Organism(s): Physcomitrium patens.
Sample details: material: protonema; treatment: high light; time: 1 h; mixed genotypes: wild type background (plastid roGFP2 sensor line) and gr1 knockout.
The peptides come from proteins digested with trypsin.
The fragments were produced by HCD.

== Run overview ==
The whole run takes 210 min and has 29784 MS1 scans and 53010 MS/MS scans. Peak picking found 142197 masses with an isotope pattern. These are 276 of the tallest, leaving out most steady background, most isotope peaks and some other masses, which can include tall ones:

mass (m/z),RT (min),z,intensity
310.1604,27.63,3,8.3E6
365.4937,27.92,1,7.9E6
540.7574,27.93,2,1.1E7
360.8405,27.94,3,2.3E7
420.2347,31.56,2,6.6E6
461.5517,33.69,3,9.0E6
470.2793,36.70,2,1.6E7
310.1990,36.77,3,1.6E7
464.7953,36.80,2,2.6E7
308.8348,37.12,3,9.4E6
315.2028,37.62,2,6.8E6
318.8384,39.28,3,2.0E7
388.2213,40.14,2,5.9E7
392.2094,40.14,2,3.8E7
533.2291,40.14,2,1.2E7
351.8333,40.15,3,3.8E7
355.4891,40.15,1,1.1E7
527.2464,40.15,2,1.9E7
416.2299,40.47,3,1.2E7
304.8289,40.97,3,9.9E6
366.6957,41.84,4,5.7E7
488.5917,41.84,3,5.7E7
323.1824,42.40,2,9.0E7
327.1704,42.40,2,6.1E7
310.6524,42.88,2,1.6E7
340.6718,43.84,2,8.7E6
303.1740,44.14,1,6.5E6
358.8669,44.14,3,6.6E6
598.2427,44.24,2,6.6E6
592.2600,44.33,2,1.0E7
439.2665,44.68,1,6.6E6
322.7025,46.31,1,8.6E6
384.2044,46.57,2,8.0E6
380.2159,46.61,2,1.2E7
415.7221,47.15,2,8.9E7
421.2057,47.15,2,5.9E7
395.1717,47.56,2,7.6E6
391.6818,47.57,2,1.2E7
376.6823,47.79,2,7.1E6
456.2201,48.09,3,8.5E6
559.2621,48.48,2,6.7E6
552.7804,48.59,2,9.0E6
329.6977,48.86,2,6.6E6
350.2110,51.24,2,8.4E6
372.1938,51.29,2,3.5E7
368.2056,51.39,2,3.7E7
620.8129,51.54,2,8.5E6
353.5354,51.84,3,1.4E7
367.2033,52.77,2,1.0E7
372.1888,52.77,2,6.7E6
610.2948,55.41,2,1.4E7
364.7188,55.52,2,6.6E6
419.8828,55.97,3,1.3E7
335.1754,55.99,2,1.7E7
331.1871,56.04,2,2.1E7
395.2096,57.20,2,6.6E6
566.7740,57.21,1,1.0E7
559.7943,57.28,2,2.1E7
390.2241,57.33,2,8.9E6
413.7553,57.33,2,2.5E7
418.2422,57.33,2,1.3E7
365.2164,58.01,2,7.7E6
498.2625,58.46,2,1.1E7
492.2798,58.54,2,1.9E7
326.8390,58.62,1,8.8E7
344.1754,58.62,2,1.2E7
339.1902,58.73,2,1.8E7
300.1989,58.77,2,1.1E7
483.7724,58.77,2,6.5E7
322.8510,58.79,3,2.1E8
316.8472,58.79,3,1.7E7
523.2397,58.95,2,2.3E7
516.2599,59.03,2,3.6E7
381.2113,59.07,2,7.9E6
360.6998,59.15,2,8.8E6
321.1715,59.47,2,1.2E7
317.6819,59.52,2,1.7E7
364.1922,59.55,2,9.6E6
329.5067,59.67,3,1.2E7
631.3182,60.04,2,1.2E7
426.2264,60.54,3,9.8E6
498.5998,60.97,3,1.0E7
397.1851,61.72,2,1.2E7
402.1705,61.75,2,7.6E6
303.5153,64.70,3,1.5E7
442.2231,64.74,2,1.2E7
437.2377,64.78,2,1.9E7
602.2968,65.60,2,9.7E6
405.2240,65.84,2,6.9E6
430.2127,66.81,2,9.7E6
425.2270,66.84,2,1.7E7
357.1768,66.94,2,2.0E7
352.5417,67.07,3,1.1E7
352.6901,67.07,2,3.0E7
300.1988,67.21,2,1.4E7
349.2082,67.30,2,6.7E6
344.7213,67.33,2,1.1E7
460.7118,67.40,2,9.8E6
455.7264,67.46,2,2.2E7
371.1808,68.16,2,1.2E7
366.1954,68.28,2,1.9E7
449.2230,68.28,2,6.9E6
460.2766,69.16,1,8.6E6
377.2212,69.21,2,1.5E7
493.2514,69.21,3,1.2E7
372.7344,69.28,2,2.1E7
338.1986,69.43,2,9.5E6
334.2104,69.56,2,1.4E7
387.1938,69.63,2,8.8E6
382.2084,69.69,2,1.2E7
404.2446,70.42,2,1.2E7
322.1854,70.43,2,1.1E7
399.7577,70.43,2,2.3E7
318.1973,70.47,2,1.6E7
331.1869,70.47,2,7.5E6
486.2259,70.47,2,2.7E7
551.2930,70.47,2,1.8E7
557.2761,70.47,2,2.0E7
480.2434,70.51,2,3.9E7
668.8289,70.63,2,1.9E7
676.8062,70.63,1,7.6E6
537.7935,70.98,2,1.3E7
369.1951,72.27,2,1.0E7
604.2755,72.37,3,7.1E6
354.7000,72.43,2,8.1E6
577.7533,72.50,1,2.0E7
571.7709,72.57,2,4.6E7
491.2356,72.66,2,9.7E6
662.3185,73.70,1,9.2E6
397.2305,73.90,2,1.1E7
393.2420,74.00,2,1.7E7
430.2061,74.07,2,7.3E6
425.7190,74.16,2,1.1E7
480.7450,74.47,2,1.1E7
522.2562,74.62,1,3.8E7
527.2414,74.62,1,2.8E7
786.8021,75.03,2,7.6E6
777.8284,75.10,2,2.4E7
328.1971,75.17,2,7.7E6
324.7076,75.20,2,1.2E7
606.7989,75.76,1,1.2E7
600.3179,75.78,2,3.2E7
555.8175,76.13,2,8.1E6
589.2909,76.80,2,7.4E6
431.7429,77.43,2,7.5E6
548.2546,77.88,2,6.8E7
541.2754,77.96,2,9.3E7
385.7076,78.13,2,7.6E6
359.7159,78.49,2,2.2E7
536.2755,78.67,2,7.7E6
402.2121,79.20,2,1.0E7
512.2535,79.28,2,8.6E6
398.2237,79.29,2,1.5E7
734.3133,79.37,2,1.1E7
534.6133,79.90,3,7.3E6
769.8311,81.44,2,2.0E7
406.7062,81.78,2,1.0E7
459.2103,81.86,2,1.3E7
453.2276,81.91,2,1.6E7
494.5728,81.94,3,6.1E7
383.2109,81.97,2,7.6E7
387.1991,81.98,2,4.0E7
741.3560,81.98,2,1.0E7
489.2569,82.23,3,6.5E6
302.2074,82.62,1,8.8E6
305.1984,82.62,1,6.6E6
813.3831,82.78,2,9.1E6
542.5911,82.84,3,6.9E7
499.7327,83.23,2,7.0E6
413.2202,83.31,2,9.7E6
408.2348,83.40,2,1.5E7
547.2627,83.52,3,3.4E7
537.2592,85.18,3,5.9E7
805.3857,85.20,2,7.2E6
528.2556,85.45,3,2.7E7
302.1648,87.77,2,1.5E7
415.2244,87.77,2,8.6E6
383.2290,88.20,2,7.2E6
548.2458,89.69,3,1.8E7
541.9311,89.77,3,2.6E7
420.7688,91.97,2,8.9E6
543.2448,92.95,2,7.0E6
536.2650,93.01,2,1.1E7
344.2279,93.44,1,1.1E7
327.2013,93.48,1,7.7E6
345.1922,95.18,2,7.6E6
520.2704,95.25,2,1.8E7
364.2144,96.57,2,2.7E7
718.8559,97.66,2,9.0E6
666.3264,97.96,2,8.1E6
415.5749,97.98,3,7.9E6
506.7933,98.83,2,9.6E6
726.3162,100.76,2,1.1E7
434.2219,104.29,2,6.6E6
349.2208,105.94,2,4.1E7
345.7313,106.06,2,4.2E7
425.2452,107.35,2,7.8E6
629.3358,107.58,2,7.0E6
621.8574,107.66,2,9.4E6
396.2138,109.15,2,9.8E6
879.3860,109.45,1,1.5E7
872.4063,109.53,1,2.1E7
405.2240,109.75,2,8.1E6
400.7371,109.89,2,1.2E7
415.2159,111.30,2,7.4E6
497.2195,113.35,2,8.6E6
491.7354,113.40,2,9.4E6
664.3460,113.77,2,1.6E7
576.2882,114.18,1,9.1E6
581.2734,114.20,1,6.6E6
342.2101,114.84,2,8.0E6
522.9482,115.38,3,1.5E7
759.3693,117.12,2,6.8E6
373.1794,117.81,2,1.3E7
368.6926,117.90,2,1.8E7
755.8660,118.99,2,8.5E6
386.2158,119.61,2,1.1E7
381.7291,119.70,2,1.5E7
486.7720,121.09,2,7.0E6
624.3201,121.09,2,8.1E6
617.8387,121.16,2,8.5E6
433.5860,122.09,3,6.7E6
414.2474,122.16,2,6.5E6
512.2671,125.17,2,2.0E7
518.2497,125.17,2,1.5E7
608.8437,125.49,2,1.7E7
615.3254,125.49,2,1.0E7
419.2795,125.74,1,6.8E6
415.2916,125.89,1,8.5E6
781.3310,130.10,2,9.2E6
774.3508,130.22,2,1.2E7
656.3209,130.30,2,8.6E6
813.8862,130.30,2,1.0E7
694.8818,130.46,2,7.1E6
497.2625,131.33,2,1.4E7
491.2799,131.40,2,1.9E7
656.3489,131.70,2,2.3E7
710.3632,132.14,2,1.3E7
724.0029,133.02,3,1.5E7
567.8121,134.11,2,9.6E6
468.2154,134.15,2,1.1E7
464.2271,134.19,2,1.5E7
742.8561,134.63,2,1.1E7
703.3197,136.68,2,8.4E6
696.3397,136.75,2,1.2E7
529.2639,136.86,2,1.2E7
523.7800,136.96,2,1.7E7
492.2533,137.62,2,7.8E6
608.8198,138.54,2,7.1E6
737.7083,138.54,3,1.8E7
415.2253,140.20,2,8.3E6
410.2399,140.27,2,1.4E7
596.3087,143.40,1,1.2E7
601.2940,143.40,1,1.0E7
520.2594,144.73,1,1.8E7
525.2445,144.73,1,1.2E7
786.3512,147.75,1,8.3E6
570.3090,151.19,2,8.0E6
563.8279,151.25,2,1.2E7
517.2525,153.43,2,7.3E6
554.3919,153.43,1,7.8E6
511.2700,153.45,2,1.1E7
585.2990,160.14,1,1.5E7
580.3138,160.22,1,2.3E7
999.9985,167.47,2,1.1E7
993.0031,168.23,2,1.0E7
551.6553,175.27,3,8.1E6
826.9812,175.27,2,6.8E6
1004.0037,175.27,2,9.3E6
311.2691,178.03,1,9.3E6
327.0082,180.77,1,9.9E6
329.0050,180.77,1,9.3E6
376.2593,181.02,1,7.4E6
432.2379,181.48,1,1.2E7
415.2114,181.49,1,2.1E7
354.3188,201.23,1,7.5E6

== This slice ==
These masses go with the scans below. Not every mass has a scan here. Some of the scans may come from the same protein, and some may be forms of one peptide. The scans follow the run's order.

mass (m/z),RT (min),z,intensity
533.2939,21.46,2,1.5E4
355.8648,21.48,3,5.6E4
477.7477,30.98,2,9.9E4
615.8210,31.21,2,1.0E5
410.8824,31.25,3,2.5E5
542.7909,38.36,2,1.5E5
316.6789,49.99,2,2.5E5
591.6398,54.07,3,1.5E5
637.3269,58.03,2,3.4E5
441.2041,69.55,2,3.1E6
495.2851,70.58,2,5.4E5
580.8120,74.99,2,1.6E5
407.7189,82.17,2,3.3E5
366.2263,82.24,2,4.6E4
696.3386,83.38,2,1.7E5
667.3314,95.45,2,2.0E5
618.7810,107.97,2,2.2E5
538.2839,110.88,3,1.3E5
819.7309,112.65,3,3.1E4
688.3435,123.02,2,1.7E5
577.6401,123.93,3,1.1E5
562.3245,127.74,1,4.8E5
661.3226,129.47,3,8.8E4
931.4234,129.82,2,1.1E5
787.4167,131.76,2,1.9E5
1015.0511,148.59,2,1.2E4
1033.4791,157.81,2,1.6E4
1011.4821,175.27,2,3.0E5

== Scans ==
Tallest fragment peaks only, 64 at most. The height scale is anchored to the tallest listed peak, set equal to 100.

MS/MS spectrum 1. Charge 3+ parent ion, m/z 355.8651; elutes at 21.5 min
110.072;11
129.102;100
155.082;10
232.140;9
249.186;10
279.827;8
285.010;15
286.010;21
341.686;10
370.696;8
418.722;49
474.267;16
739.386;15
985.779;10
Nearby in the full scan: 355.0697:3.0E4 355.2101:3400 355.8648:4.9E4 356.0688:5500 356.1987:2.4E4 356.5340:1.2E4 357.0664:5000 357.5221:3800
Peptide call: TKPGAHLEGR
Certainty: 0.99
Protein: Uncharacterized protein (LOC112291350, A0A2K1JH71)
Assigned peaks:
mz,ion
232.140,y(2)
474.267,y(4)
341.686,y(6)^2
739.386,y(7)
418.722,y(8)^2
110.072,Imm-H

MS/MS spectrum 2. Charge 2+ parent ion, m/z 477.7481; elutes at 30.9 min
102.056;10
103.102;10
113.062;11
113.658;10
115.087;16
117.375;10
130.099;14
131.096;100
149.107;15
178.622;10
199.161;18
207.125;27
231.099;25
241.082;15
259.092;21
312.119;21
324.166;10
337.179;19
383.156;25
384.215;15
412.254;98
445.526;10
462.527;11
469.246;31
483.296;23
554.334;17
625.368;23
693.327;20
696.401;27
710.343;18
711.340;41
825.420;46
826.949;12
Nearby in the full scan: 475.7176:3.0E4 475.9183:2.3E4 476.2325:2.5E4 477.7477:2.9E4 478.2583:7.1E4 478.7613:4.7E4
Peptide call: EEAAAAPPAK
Certainty: 0.99
Protein: Uncharacterized protein (LOC112277048, A0A2K1IHL7)
Assigned peaks:
mz,ion
412.254,y(4)
483.296,y(5)
554.334,y(6)
625.368,y(7)
696.401,y(8)
259.092,b(2)
241.082,b(2)-18
312.119,b(3)-18
383.156,b(4)-18
102.056,a(1)
231.099,a(2)

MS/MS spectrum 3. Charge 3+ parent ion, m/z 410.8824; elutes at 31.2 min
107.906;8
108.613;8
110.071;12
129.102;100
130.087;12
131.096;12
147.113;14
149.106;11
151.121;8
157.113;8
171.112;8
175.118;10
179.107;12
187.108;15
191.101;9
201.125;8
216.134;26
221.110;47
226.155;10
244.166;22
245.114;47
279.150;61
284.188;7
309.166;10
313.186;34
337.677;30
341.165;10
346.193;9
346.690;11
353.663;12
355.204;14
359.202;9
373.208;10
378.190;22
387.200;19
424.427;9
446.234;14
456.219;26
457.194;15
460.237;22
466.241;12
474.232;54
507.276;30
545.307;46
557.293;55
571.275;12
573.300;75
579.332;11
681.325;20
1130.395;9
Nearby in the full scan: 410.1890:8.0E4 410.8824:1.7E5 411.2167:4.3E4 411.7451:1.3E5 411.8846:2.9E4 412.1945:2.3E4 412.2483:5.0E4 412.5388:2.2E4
Peptide call: RTESVTPSKPE
Certainty: 0.99
Protein: Chloroplast Tha4-2 (LOC112286180, Q6RJN4)
Assigned peaks:
mz,ion
245.114,y(2)
373.208,y(3)
187.108,y(3)^2
460.237,y(4)
557.293,y(5)
279.150,y(5)^2
387.200,b(3)
474.232,b(4)
573.300,b(5)
337.677,b(6)^2
456.219,b(4)-18
359.202,a(3)
446.234,a(4)
545.307,a(5)
201.125,int(VT)
216.134,int(SK)
226.155,int(KP)
313.186,int(PSK)

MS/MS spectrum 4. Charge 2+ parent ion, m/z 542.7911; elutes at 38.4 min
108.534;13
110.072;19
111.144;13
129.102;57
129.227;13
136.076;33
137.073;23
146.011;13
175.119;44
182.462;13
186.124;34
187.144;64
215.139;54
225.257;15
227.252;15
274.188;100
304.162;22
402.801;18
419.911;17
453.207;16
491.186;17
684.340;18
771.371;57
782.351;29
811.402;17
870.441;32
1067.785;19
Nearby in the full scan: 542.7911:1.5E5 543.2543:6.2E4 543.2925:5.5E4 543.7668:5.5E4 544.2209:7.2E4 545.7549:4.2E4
Peptide call: TLVSHTGDVR
Certainty: 0.99
Protein: Uncharacterized protein (LOC112293626, A0A2K1J972)
Assigned peaks:
mz,ion
175.119,y(1)
274.188,y(2)
684.340,y(6)
771.371,y(7)
870.441,y(8)
215.139,b(2)
811.402,b(8)
187.144,a(2)
110.072,Imm-H

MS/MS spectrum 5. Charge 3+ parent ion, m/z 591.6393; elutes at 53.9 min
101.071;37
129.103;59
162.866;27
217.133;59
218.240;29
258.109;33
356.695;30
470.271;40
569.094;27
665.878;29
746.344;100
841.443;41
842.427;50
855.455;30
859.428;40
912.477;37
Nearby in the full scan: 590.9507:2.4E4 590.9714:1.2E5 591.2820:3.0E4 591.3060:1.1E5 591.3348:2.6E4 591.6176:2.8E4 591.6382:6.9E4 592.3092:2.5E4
Peptide call: KVQEVQEAINENNQK at M+2
Certainty: 0.60
Protein: Uncharacterized protein (LOC112293626, A0A2K1J972), if the peptide is right
Assigned peaks:
mz,ion
746.344,y(6)
859.428,y(7)
841.443,b(7)
912.477,b(8)
129.103,y(1)-18
101.071,Imm-Q

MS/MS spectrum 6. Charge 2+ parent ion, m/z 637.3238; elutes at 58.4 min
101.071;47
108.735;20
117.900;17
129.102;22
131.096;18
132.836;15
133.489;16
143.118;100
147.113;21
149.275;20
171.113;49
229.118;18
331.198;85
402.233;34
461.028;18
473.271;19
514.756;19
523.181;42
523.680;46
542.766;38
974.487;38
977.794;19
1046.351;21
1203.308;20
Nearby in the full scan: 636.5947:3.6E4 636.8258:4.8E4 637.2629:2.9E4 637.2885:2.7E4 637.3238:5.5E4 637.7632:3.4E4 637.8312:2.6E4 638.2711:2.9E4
Peptide call: AVQSGDLEAAPSK at M+1
Certainty: 0.95
Other candidates: AVQ(deam)SGDLEAAPSK, 0.05
Protein: Uncharacterized protein (LOC112291350, A0A2K1JH71)
Assigned peaks, taking the likeliest candidate:
mz,ion
147.113,y(1)
331.198,y(3)
402.233,y(4)
473.271,y(5)
974.487,y(10)
171.113,b(2)
129.102,y(1)-18
542.766,y(11)-18^2
143.118,a(2)
229.118,int(DL)
101.071,Imm-Q

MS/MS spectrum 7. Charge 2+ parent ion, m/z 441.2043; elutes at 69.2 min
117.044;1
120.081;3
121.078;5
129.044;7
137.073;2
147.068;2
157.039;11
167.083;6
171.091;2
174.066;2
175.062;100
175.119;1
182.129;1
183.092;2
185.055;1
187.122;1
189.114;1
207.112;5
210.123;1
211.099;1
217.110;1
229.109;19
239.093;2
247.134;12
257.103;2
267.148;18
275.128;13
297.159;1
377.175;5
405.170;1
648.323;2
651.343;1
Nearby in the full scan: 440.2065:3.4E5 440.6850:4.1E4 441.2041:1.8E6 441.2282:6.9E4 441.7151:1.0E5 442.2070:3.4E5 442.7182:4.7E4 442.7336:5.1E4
Peptide call: DDTEFVR
Certainty: 0.90
Protein: Uncharacterized protein (LOC112291350, A0A2K1JH71)
Assigned peaks:
mz,ion
175.119,y(1)
651.343,y(5)
120.081,Imm-F

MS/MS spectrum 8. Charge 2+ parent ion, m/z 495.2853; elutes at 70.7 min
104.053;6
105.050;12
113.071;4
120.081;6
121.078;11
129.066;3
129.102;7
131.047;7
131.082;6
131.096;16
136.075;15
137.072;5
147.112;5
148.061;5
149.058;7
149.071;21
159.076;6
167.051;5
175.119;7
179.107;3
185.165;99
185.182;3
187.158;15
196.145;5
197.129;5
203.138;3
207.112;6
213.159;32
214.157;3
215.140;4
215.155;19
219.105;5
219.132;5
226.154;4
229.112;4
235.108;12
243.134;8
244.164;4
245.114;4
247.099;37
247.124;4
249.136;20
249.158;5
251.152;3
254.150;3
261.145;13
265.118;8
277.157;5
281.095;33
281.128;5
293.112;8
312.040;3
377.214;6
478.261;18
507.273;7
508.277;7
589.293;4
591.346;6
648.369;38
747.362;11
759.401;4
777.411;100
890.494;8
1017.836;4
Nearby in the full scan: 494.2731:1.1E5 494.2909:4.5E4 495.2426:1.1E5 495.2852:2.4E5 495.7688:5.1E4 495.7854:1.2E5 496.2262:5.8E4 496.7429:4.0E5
Peptide call: VIEGITTTR
Certainty: 0.99
Protein: Uncharacterized protein (LOC112291350, A0A2K1JH71)
Assigned peaks:
mz,ion
175.119,y(1)
377.214,y(3)
478.261,y(4)
591.346,y(5)
648.369,y(6)
777.411,y(7)
890.494,y(8)
213.159,b(2)
759.401,y(7)-18
185.165,a(2)
197.129,int(IT-18)
215.140,int(IT)
243.134,int(IE)

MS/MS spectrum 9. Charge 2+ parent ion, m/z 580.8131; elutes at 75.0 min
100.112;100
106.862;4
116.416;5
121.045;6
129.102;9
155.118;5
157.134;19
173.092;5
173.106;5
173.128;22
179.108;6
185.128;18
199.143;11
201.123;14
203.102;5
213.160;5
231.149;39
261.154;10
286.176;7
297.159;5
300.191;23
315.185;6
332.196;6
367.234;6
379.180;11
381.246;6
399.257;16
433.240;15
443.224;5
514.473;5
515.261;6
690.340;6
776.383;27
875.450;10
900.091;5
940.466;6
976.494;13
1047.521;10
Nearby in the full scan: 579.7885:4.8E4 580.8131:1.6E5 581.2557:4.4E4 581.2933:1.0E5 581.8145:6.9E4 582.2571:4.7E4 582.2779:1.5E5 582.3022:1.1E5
Peptide call: LATVDEVTANK
Certainty: 0.99
Protein: Uncharacterized protein (LOC112293626, A0A2K1J972)
Assigned peaks:
mz,ion
261.154,y(2)
332.196,y(3)
433.240,y(4)
776.383,y(7)
875.450,y(8)
976.494,y(9)
1047.521,y(10)
185.128,b(2)
286.176,b(3)
129.102,y(1)-18
515.261,y(10)-18^2
367.234,b(4)-18
157.134,a(2)

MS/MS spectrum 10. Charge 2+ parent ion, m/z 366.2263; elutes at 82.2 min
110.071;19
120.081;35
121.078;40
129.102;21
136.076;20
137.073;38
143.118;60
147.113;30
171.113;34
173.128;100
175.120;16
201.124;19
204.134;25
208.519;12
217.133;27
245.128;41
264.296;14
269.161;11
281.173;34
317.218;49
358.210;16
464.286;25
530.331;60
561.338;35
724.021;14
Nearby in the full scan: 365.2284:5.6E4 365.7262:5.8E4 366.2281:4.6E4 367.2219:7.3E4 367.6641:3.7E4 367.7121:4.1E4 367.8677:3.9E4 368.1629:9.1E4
Peptide call: LGPFVAK
Certainty: 0.35
Other candidates: VAPFLGK, 0.35
Assigned peaks, taking the likeliest candidate:
mz,ion
147.113,y(1)
317.218,y(3)
464.286,y(4)
561.338,y(5)
281.173,y(5)^2
171.113,b(2)
129.102,y(1)-18
201.124,y(2)-17
143.118,a(2)
217.133,int(PF-28)
245.128,int(PF)
120.081,Imm-F

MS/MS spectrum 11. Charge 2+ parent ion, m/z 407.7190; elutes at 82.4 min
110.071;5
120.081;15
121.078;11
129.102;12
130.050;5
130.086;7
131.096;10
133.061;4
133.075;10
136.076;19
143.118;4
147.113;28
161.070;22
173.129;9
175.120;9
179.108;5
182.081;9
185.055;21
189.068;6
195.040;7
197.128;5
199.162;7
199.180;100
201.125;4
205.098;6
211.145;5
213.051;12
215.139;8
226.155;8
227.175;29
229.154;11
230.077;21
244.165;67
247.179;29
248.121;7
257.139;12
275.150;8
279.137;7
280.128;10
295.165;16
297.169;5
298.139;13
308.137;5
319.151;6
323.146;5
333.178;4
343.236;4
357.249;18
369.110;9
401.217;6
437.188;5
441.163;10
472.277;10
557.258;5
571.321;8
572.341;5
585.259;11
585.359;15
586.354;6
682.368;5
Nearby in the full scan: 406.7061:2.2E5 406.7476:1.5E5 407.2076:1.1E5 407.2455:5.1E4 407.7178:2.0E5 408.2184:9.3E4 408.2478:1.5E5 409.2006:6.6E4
Peptide call: DNLDLPK
Certainty: 0.99
Protein: Uncharacterized protein (LOC112293626, A0A2K1J972)
Assigned peaks:
mz,ion
147.113,y(1)
244.165,y(2)
357.249,y(3)
472.277,y(4)
585.359,y(5)
230.077,b(2)
129.102,y(1)-18
130.086,y(1)-17
226.155,y(2)-18
213.051,b(2)-17
441.163,b(4)-17

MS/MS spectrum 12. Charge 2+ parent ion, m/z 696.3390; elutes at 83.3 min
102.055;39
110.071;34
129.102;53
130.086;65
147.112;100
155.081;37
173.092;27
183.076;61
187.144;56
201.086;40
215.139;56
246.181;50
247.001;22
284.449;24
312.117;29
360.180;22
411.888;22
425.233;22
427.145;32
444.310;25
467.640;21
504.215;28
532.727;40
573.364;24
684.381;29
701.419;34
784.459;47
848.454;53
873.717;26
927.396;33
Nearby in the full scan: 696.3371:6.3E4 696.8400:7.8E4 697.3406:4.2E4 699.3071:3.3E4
Peptide call: EAEDVM(ox)QEVVVK
Certainty: 0.99
Protein: Uncharacterized protein (LOC112291350, A0A2K1JH71)
Assigned peaks:
mz,ion
147.112,y(1)
246.181,y(2)
573.364,y(5)
701.419,y(6)
848.454,y(7)
201.086,b(2)
129.102,y(1)-18
130.086,y(1)-17
784.459,y(7)-64
183.076,b(2)-18
312.117,b(3)-18
427.145,b(4)-18
102.055,a(1)
173.092,a(2)
504.215,int(VM(ox)QE)

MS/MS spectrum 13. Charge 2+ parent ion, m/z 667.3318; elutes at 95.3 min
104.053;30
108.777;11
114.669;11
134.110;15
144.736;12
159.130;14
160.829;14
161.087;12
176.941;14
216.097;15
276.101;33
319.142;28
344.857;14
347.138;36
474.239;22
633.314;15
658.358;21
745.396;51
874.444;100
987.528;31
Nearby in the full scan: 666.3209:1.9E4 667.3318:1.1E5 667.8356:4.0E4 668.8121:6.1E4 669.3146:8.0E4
Peptide call: MSGAIESAINQGR
Certainty: 0.99
Protein: Uncharacterized protein (LOC112291350, A0A2K1JH71)
Assigned peaks:
mz,ion
474.239,y(4)
658.358,y(6)
745.396,y(7)
874.444,y(8)
987.528,y(9)
276.101,b(3)
347.138,b(4)
319.142,a(4)
216.097,int(SGA)
104.053,Imm-M

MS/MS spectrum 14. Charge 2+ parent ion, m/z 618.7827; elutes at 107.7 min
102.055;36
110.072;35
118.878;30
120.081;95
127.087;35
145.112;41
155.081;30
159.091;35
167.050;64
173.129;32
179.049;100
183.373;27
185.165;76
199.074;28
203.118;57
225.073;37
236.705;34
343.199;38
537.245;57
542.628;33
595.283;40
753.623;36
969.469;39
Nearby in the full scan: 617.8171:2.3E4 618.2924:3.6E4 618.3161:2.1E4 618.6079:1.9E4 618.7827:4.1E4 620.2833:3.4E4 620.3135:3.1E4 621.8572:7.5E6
Peptide call: unassigned

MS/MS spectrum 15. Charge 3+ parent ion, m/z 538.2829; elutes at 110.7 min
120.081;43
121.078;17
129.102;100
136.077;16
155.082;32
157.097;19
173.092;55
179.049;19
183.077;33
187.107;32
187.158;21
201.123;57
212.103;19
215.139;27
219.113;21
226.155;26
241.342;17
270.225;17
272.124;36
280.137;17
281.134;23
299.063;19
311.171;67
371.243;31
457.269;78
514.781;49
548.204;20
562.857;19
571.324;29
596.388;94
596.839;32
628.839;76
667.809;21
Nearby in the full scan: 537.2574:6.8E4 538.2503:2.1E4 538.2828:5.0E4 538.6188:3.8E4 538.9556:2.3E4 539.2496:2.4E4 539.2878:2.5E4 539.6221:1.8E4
Peptide call: EAGVDIDGM(ox)IPKPVR
Certainty: 0.90
Protein: Uncharacterized protein (LOC112291350, A0A2K1JH71)
Assigned peaks:
mz,ion
371.243,y(3)
596.388,y(5)
457.269,y(8)^2
514.781,y(9)^2
571.324,y(10)^2
628.839,y(11)^2
596.839,y(11)-64^2
183.077,b(2)-18
173.092,a(2)
272.124,int(GVD)

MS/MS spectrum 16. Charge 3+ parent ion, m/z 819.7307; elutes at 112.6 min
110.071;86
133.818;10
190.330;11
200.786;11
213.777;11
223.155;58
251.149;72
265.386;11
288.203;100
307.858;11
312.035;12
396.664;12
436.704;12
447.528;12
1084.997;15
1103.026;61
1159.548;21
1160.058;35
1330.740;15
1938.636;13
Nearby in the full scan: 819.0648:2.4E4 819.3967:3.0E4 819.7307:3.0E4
Peptide call: HLSDVNSQLEGERDTEELDLR at M+2
Certainty: 0.60
Protein: Uncharacterized protein (LOC112293626, A0A2K1J972), if the peptide is right
Assigned peaks:
mz,ion
288.203,y(2)
1103.026,y(19)^2
1159.548,y(20)^2
251.149,b(2)
223.155,a(2)
110.071,Imm-H
1160.058,y(20)^2 iso1

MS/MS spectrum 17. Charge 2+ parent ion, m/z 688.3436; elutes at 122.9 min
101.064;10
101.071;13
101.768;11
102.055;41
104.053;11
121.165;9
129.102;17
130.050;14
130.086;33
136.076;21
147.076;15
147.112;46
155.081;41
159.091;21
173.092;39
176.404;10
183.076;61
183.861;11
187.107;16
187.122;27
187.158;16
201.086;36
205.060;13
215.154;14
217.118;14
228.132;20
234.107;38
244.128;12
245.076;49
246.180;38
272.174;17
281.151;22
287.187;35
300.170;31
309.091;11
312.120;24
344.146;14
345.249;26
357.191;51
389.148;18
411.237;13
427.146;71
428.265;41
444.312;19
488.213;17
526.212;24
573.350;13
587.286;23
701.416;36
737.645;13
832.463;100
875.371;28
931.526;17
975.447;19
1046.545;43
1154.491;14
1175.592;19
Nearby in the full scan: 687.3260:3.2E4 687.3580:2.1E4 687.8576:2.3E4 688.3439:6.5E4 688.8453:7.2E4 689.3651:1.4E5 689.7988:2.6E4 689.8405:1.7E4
Relative to scan 12, the neutral mass is about 15.99 Da lighter. The peaks in common include that scan's b(2), y(1), y(2), y(5) and y(6). Shifted by that mass: scan 12's y(7) to 832.463.
Peptide call: EAEDVMQEVVVK
Certainty: 0.99
Protein: Uncharacterized protein (LOC112291350, A0A2K1JH71)
Assigned peaks:
mz,ion
147.112,y(1)
246.180,y(2)
345.249,y(3)
444.312,y(4)
573.350,y(5)
701.416,y(6)
832.463,y(7)
931.526,y(8)
1046.545,y(9)
1175.592,y(10)
201.086,b(2)
129.102,y(1)-18
130.086,y(1)-17
183.076,b(2)-18
312.120,b(3)-18
427.146,b(4)-18
526.212,b(5)-18
102.055,a(1)
173.092,a(2)
245.076,int(ED)
344.146,int(EDV)
389.148,int(MQE)
488.213,int(VMQE)
101.071,Imm-Q
104.053,Imm-M

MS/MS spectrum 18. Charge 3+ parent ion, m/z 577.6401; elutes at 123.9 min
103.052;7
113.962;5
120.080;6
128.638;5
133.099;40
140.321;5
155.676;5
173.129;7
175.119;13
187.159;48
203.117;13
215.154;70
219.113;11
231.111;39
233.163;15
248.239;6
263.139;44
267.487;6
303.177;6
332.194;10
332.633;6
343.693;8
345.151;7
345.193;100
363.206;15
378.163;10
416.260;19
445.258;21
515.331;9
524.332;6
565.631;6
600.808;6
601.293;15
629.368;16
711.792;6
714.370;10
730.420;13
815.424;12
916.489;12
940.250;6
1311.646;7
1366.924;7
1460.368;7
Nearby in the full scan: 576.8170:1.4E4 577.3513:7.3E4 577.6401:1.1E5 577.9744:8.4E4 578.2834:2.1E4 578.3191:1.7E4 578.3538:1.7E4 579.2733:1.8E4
Peptide call: SLRDELTGETNVLQR
Certainty: 0.99
Protein: Uncharacterized protein (LOC112293626, A0A2K1J972)
Assigned peaks:
mz,ion
175.119,y(1)
303.177,y(2)
416.260,y(3)
515.331,y(4)
629.368,y(5)
730.420,y(6)
916.489,y(8)
601.293,b(5)
714.370,b(6)
815.424,b(7)
173.129,a(2)

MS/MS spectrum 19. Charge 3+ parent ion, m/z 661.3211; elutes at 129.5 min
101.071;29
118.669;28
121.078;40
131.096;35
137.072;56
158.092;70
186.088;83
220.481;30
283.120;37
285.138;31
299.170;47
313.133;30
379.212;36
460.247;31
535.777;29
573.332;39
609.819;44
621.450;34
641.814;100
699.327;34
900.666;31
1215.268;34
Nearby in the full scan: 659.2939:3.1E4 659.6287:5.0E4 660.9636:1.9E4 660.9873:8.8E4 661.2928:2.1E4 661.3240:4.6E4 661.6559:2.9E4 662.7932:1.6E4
Peptide call: NALGLDDPDAAAM(ox)HIEVGR at M+1
Certainty: 0.90
Protein: Uncharacterized protein (LOC112291350, A0A2K1JH71)
Assigned peaks:
mz,ion
460.247,y(4)
573.332,y(5)
535.777,y(10)^2
641.814,y(12)^2
186.088,b(2)
299.170,b(3)
699.327,b(7)
158.092,a(2)

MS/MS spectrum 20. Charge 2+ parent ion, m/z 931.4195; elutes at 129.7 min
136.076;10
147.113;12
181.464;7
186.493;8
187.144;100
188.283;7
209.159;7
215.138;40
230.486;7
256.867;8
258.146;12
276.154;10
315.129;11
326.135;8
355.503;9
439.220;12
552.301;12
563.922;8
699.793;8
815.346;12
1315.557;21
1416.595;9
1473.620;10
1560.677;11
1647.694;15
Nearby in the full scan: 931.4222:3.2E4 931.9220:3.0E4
Peptide call: TLSSGTGDFDEAELYEK
Certainty: 0.99
Protein: Uncharacterized protein (LOC112291350, A0A2K1JH71)
Assigned peaks:
mz,ion
147.113,y(1)
276.154,y(2)
439.220,y(3)
552.301,y(4)
1315.557,y(11)
1416.595,y(12)
1473.620,y(13)
1560.677,y(14)
1647.694,y(15)
215.138,b(2)
258.146,y(2)-18
699.793,y(12)-18^2
815.346,y(15)-18^2
187.144,a(2)
136.076,Imm-Y

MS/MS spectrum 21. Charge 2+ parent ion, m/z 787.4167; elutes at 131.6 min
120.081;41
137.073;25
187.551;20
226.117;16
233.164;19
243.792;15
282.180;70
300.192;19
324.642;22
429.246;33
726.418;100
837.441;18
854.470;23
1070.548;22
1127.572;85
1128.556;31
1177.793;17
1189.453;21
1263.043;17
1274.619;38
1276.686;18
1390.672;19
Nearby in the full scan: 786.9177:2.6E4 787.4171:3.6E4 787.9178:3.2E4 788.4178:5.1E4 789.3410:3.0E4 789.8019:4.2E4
Peptide call: VSLFGSEQPLSGPQK
Certainty: 0.90
Protein: Uncharacterized protein (LOC112291350, A0A2K1JH71)
Assigned peaks:
mz,ion
429.246,y(4)
726.418,y(7)
854.470,y(8)
1070.548,y(10)
1127.572,y(11)
300.192,b(3)
837.441,y(8)-17
282.180,b(3)-18
1128.556,b(11)-17
226.117,int(QP)
120.081,Imm-F

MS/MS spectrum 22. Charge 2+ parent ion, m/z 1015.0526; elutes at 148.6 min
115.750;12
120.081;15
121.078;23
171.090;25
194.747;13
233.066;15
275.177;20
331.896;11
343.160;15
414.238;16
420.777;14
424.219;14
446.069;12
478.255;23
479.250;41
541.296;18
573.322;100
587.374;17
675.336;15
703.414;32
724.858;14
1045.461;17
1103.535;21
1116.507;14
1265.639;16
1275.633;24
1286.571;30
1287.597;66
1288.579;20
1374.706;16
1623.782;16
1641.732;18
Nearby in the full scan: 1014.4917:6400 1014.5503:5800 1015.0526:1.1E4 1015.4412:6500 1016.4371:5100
Peptide call: APSSVVLVTADSSGAIPEISK at M+1
Certainty: 0.90
Protein: phosphoenolpyruvate carboxykinase (ATP) (PHYPA_020502, A0A2K1J794)
Assigned peaks:
mz,ion
573.322,y(5)
1275.633,y(13)
1374.706,y(14)
343.160,b(4)
541.296,b(6)
424.219,b(5)-18

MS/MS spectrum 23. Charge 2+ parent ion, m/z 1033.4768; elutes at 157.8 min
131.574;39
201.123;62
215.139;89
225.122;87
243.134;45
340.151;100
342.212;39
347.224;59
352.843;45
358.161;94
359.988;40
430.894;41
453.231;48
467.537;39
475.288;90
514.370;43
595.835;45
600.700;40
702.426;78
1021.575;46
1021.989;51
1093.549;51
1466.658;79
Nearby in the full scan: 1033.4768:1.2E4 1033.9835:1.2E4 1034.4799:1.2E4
Peptide call: EIDLEDEEDFENIQSLK
Certainty: 0.90
Protein: Uncharacterized protein (LOC112291350, A0A2K1JH71)
Assigned peaks:
mz,ion
347.224,y(3)
475.288,y(4)
702.426,y(6)
1093.549,y(9)
1466.658,y(12)
243.134,b(2)
358.161,b(3)
225.122,b(2)-18
340.151,b(3)-18
453.231,b(4)-18
215.139,a(2)
201.123,int(SL)

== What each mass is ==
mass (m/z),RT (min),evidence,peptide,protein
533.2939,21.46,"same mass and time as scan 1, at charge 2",TKPGAHLEGR,Uncharacterized protein (A0A2K1JH71)
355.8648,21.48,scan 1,TKPGAHLEGR,Uncharacterized protein (A0A2K1JH71)
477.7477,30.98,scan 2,EEAAAAPPAK,Uncharacterized protein (A0A2K1IHL7)
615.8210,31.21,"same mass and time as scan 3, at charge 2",RTESVTPSKPE,Chloroplast Tha4-2 (Q6RJN4)
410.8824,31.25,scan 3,RTESVTPSKPE,Chloroplast Tha4-2 (Q6RJN4)
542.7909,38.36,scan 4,TLVSHTGDVR,Uncharacterized protein (A0A2K1J972)
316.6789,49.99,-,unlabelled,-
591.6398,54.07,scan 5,KVQEVQEAINENNQK at M+2 (uncertain),"Uncharacterized protein (A0A2K1J972), if the peptide is right"
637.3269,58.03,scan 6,AVQSGDLEAAPSK at M+1,Uncharacterized protein (A0A2K1JH71)
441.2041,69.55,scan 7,DDTEFVR,Uncharacterized protein (A0A2K1JH71)
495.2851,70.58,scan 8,VIEGITTTR,Uncharacterized protein (A0A2K1JH71)
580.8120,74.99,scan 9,LATVDEVTANK,Uncharacterized protein (A0A2K1J972)
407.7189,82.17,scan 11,DNLDLPK,Uncharacterized protein (A0A2K1J972)
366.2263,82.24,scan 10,LGPFVAK (only a guess),-
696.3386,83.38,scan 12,EAEDVM(ox)QEVVVK,Uncharacterized protein (A0A2K1JH71)
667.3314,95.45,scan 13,MSGAIESAINQGR,Uncharacterized protein (A0A2K1JH71)
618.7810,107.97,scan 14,unlabelled,-
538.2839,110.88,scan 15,EAGVDIDGM(ox)IPKPVR,Uncharacterized protein (A0A2K1JH71)
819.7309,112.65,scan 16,HLSDVNSQLEGERDTEELDLR at M+2 (uncertain),"Uncharacterized protein (A0A2K1J972), if the peptide is right"
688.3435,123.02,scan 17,EAEDVMQEVVVK,Uncharacterized protein (A0A2K1JH71)
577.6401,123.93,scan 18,SLRDELTGETNVLQR,Uncharacterized protein (A0A2K1J972)
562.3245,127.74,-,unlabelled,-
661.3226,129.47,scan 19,NALGLDDPDAAAM(ox)HIEVGR at M+1,Uncharacterized protein (A0A2K1JH71)
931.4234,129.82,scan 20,TLSSGTGDFDEAELYEK,Uncharacterized protein (A0A2K1JH71)
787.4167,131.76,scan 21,VSLFGSEQPLSGPQK,Uncharacterized protein (A0A2K1JH71)
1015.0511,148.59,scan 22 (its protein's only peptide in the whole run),APSSVVLVTADSSGAIPEISK at M+1,phosphoenolpyruvate carboxykinase (ATP) (A0A2K1J794) (rests on one peptide)
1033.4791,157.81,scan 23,EIDLEDEEDFENIQSLK,Uncharacterized protein (A0A2K1JH71)
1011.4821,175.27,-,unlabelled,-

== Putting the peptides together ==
- Scans 1, 6, 7, 8, 12, 13, 15, 17, 19, 20, 21 and 23: 11 peptides of Uncharacterized protein (LOC112291350, A0A2K1JH71). These scans cover residues 74-88, 232-250, 471-482, 491-503, 685-701, 703-712, 762-768, 833-854, 865-879 and 890-906 of its 1030 residues.
- Scans 4, 9, 11 and 18: 4 peptides of Uncharacterized protein (LOC112293626, A0A2K1J972). These scans cover residues 200-214, 259-265, 275-284 and 412-422 of its 467 residues. Scans 5 and 16 may belong here too.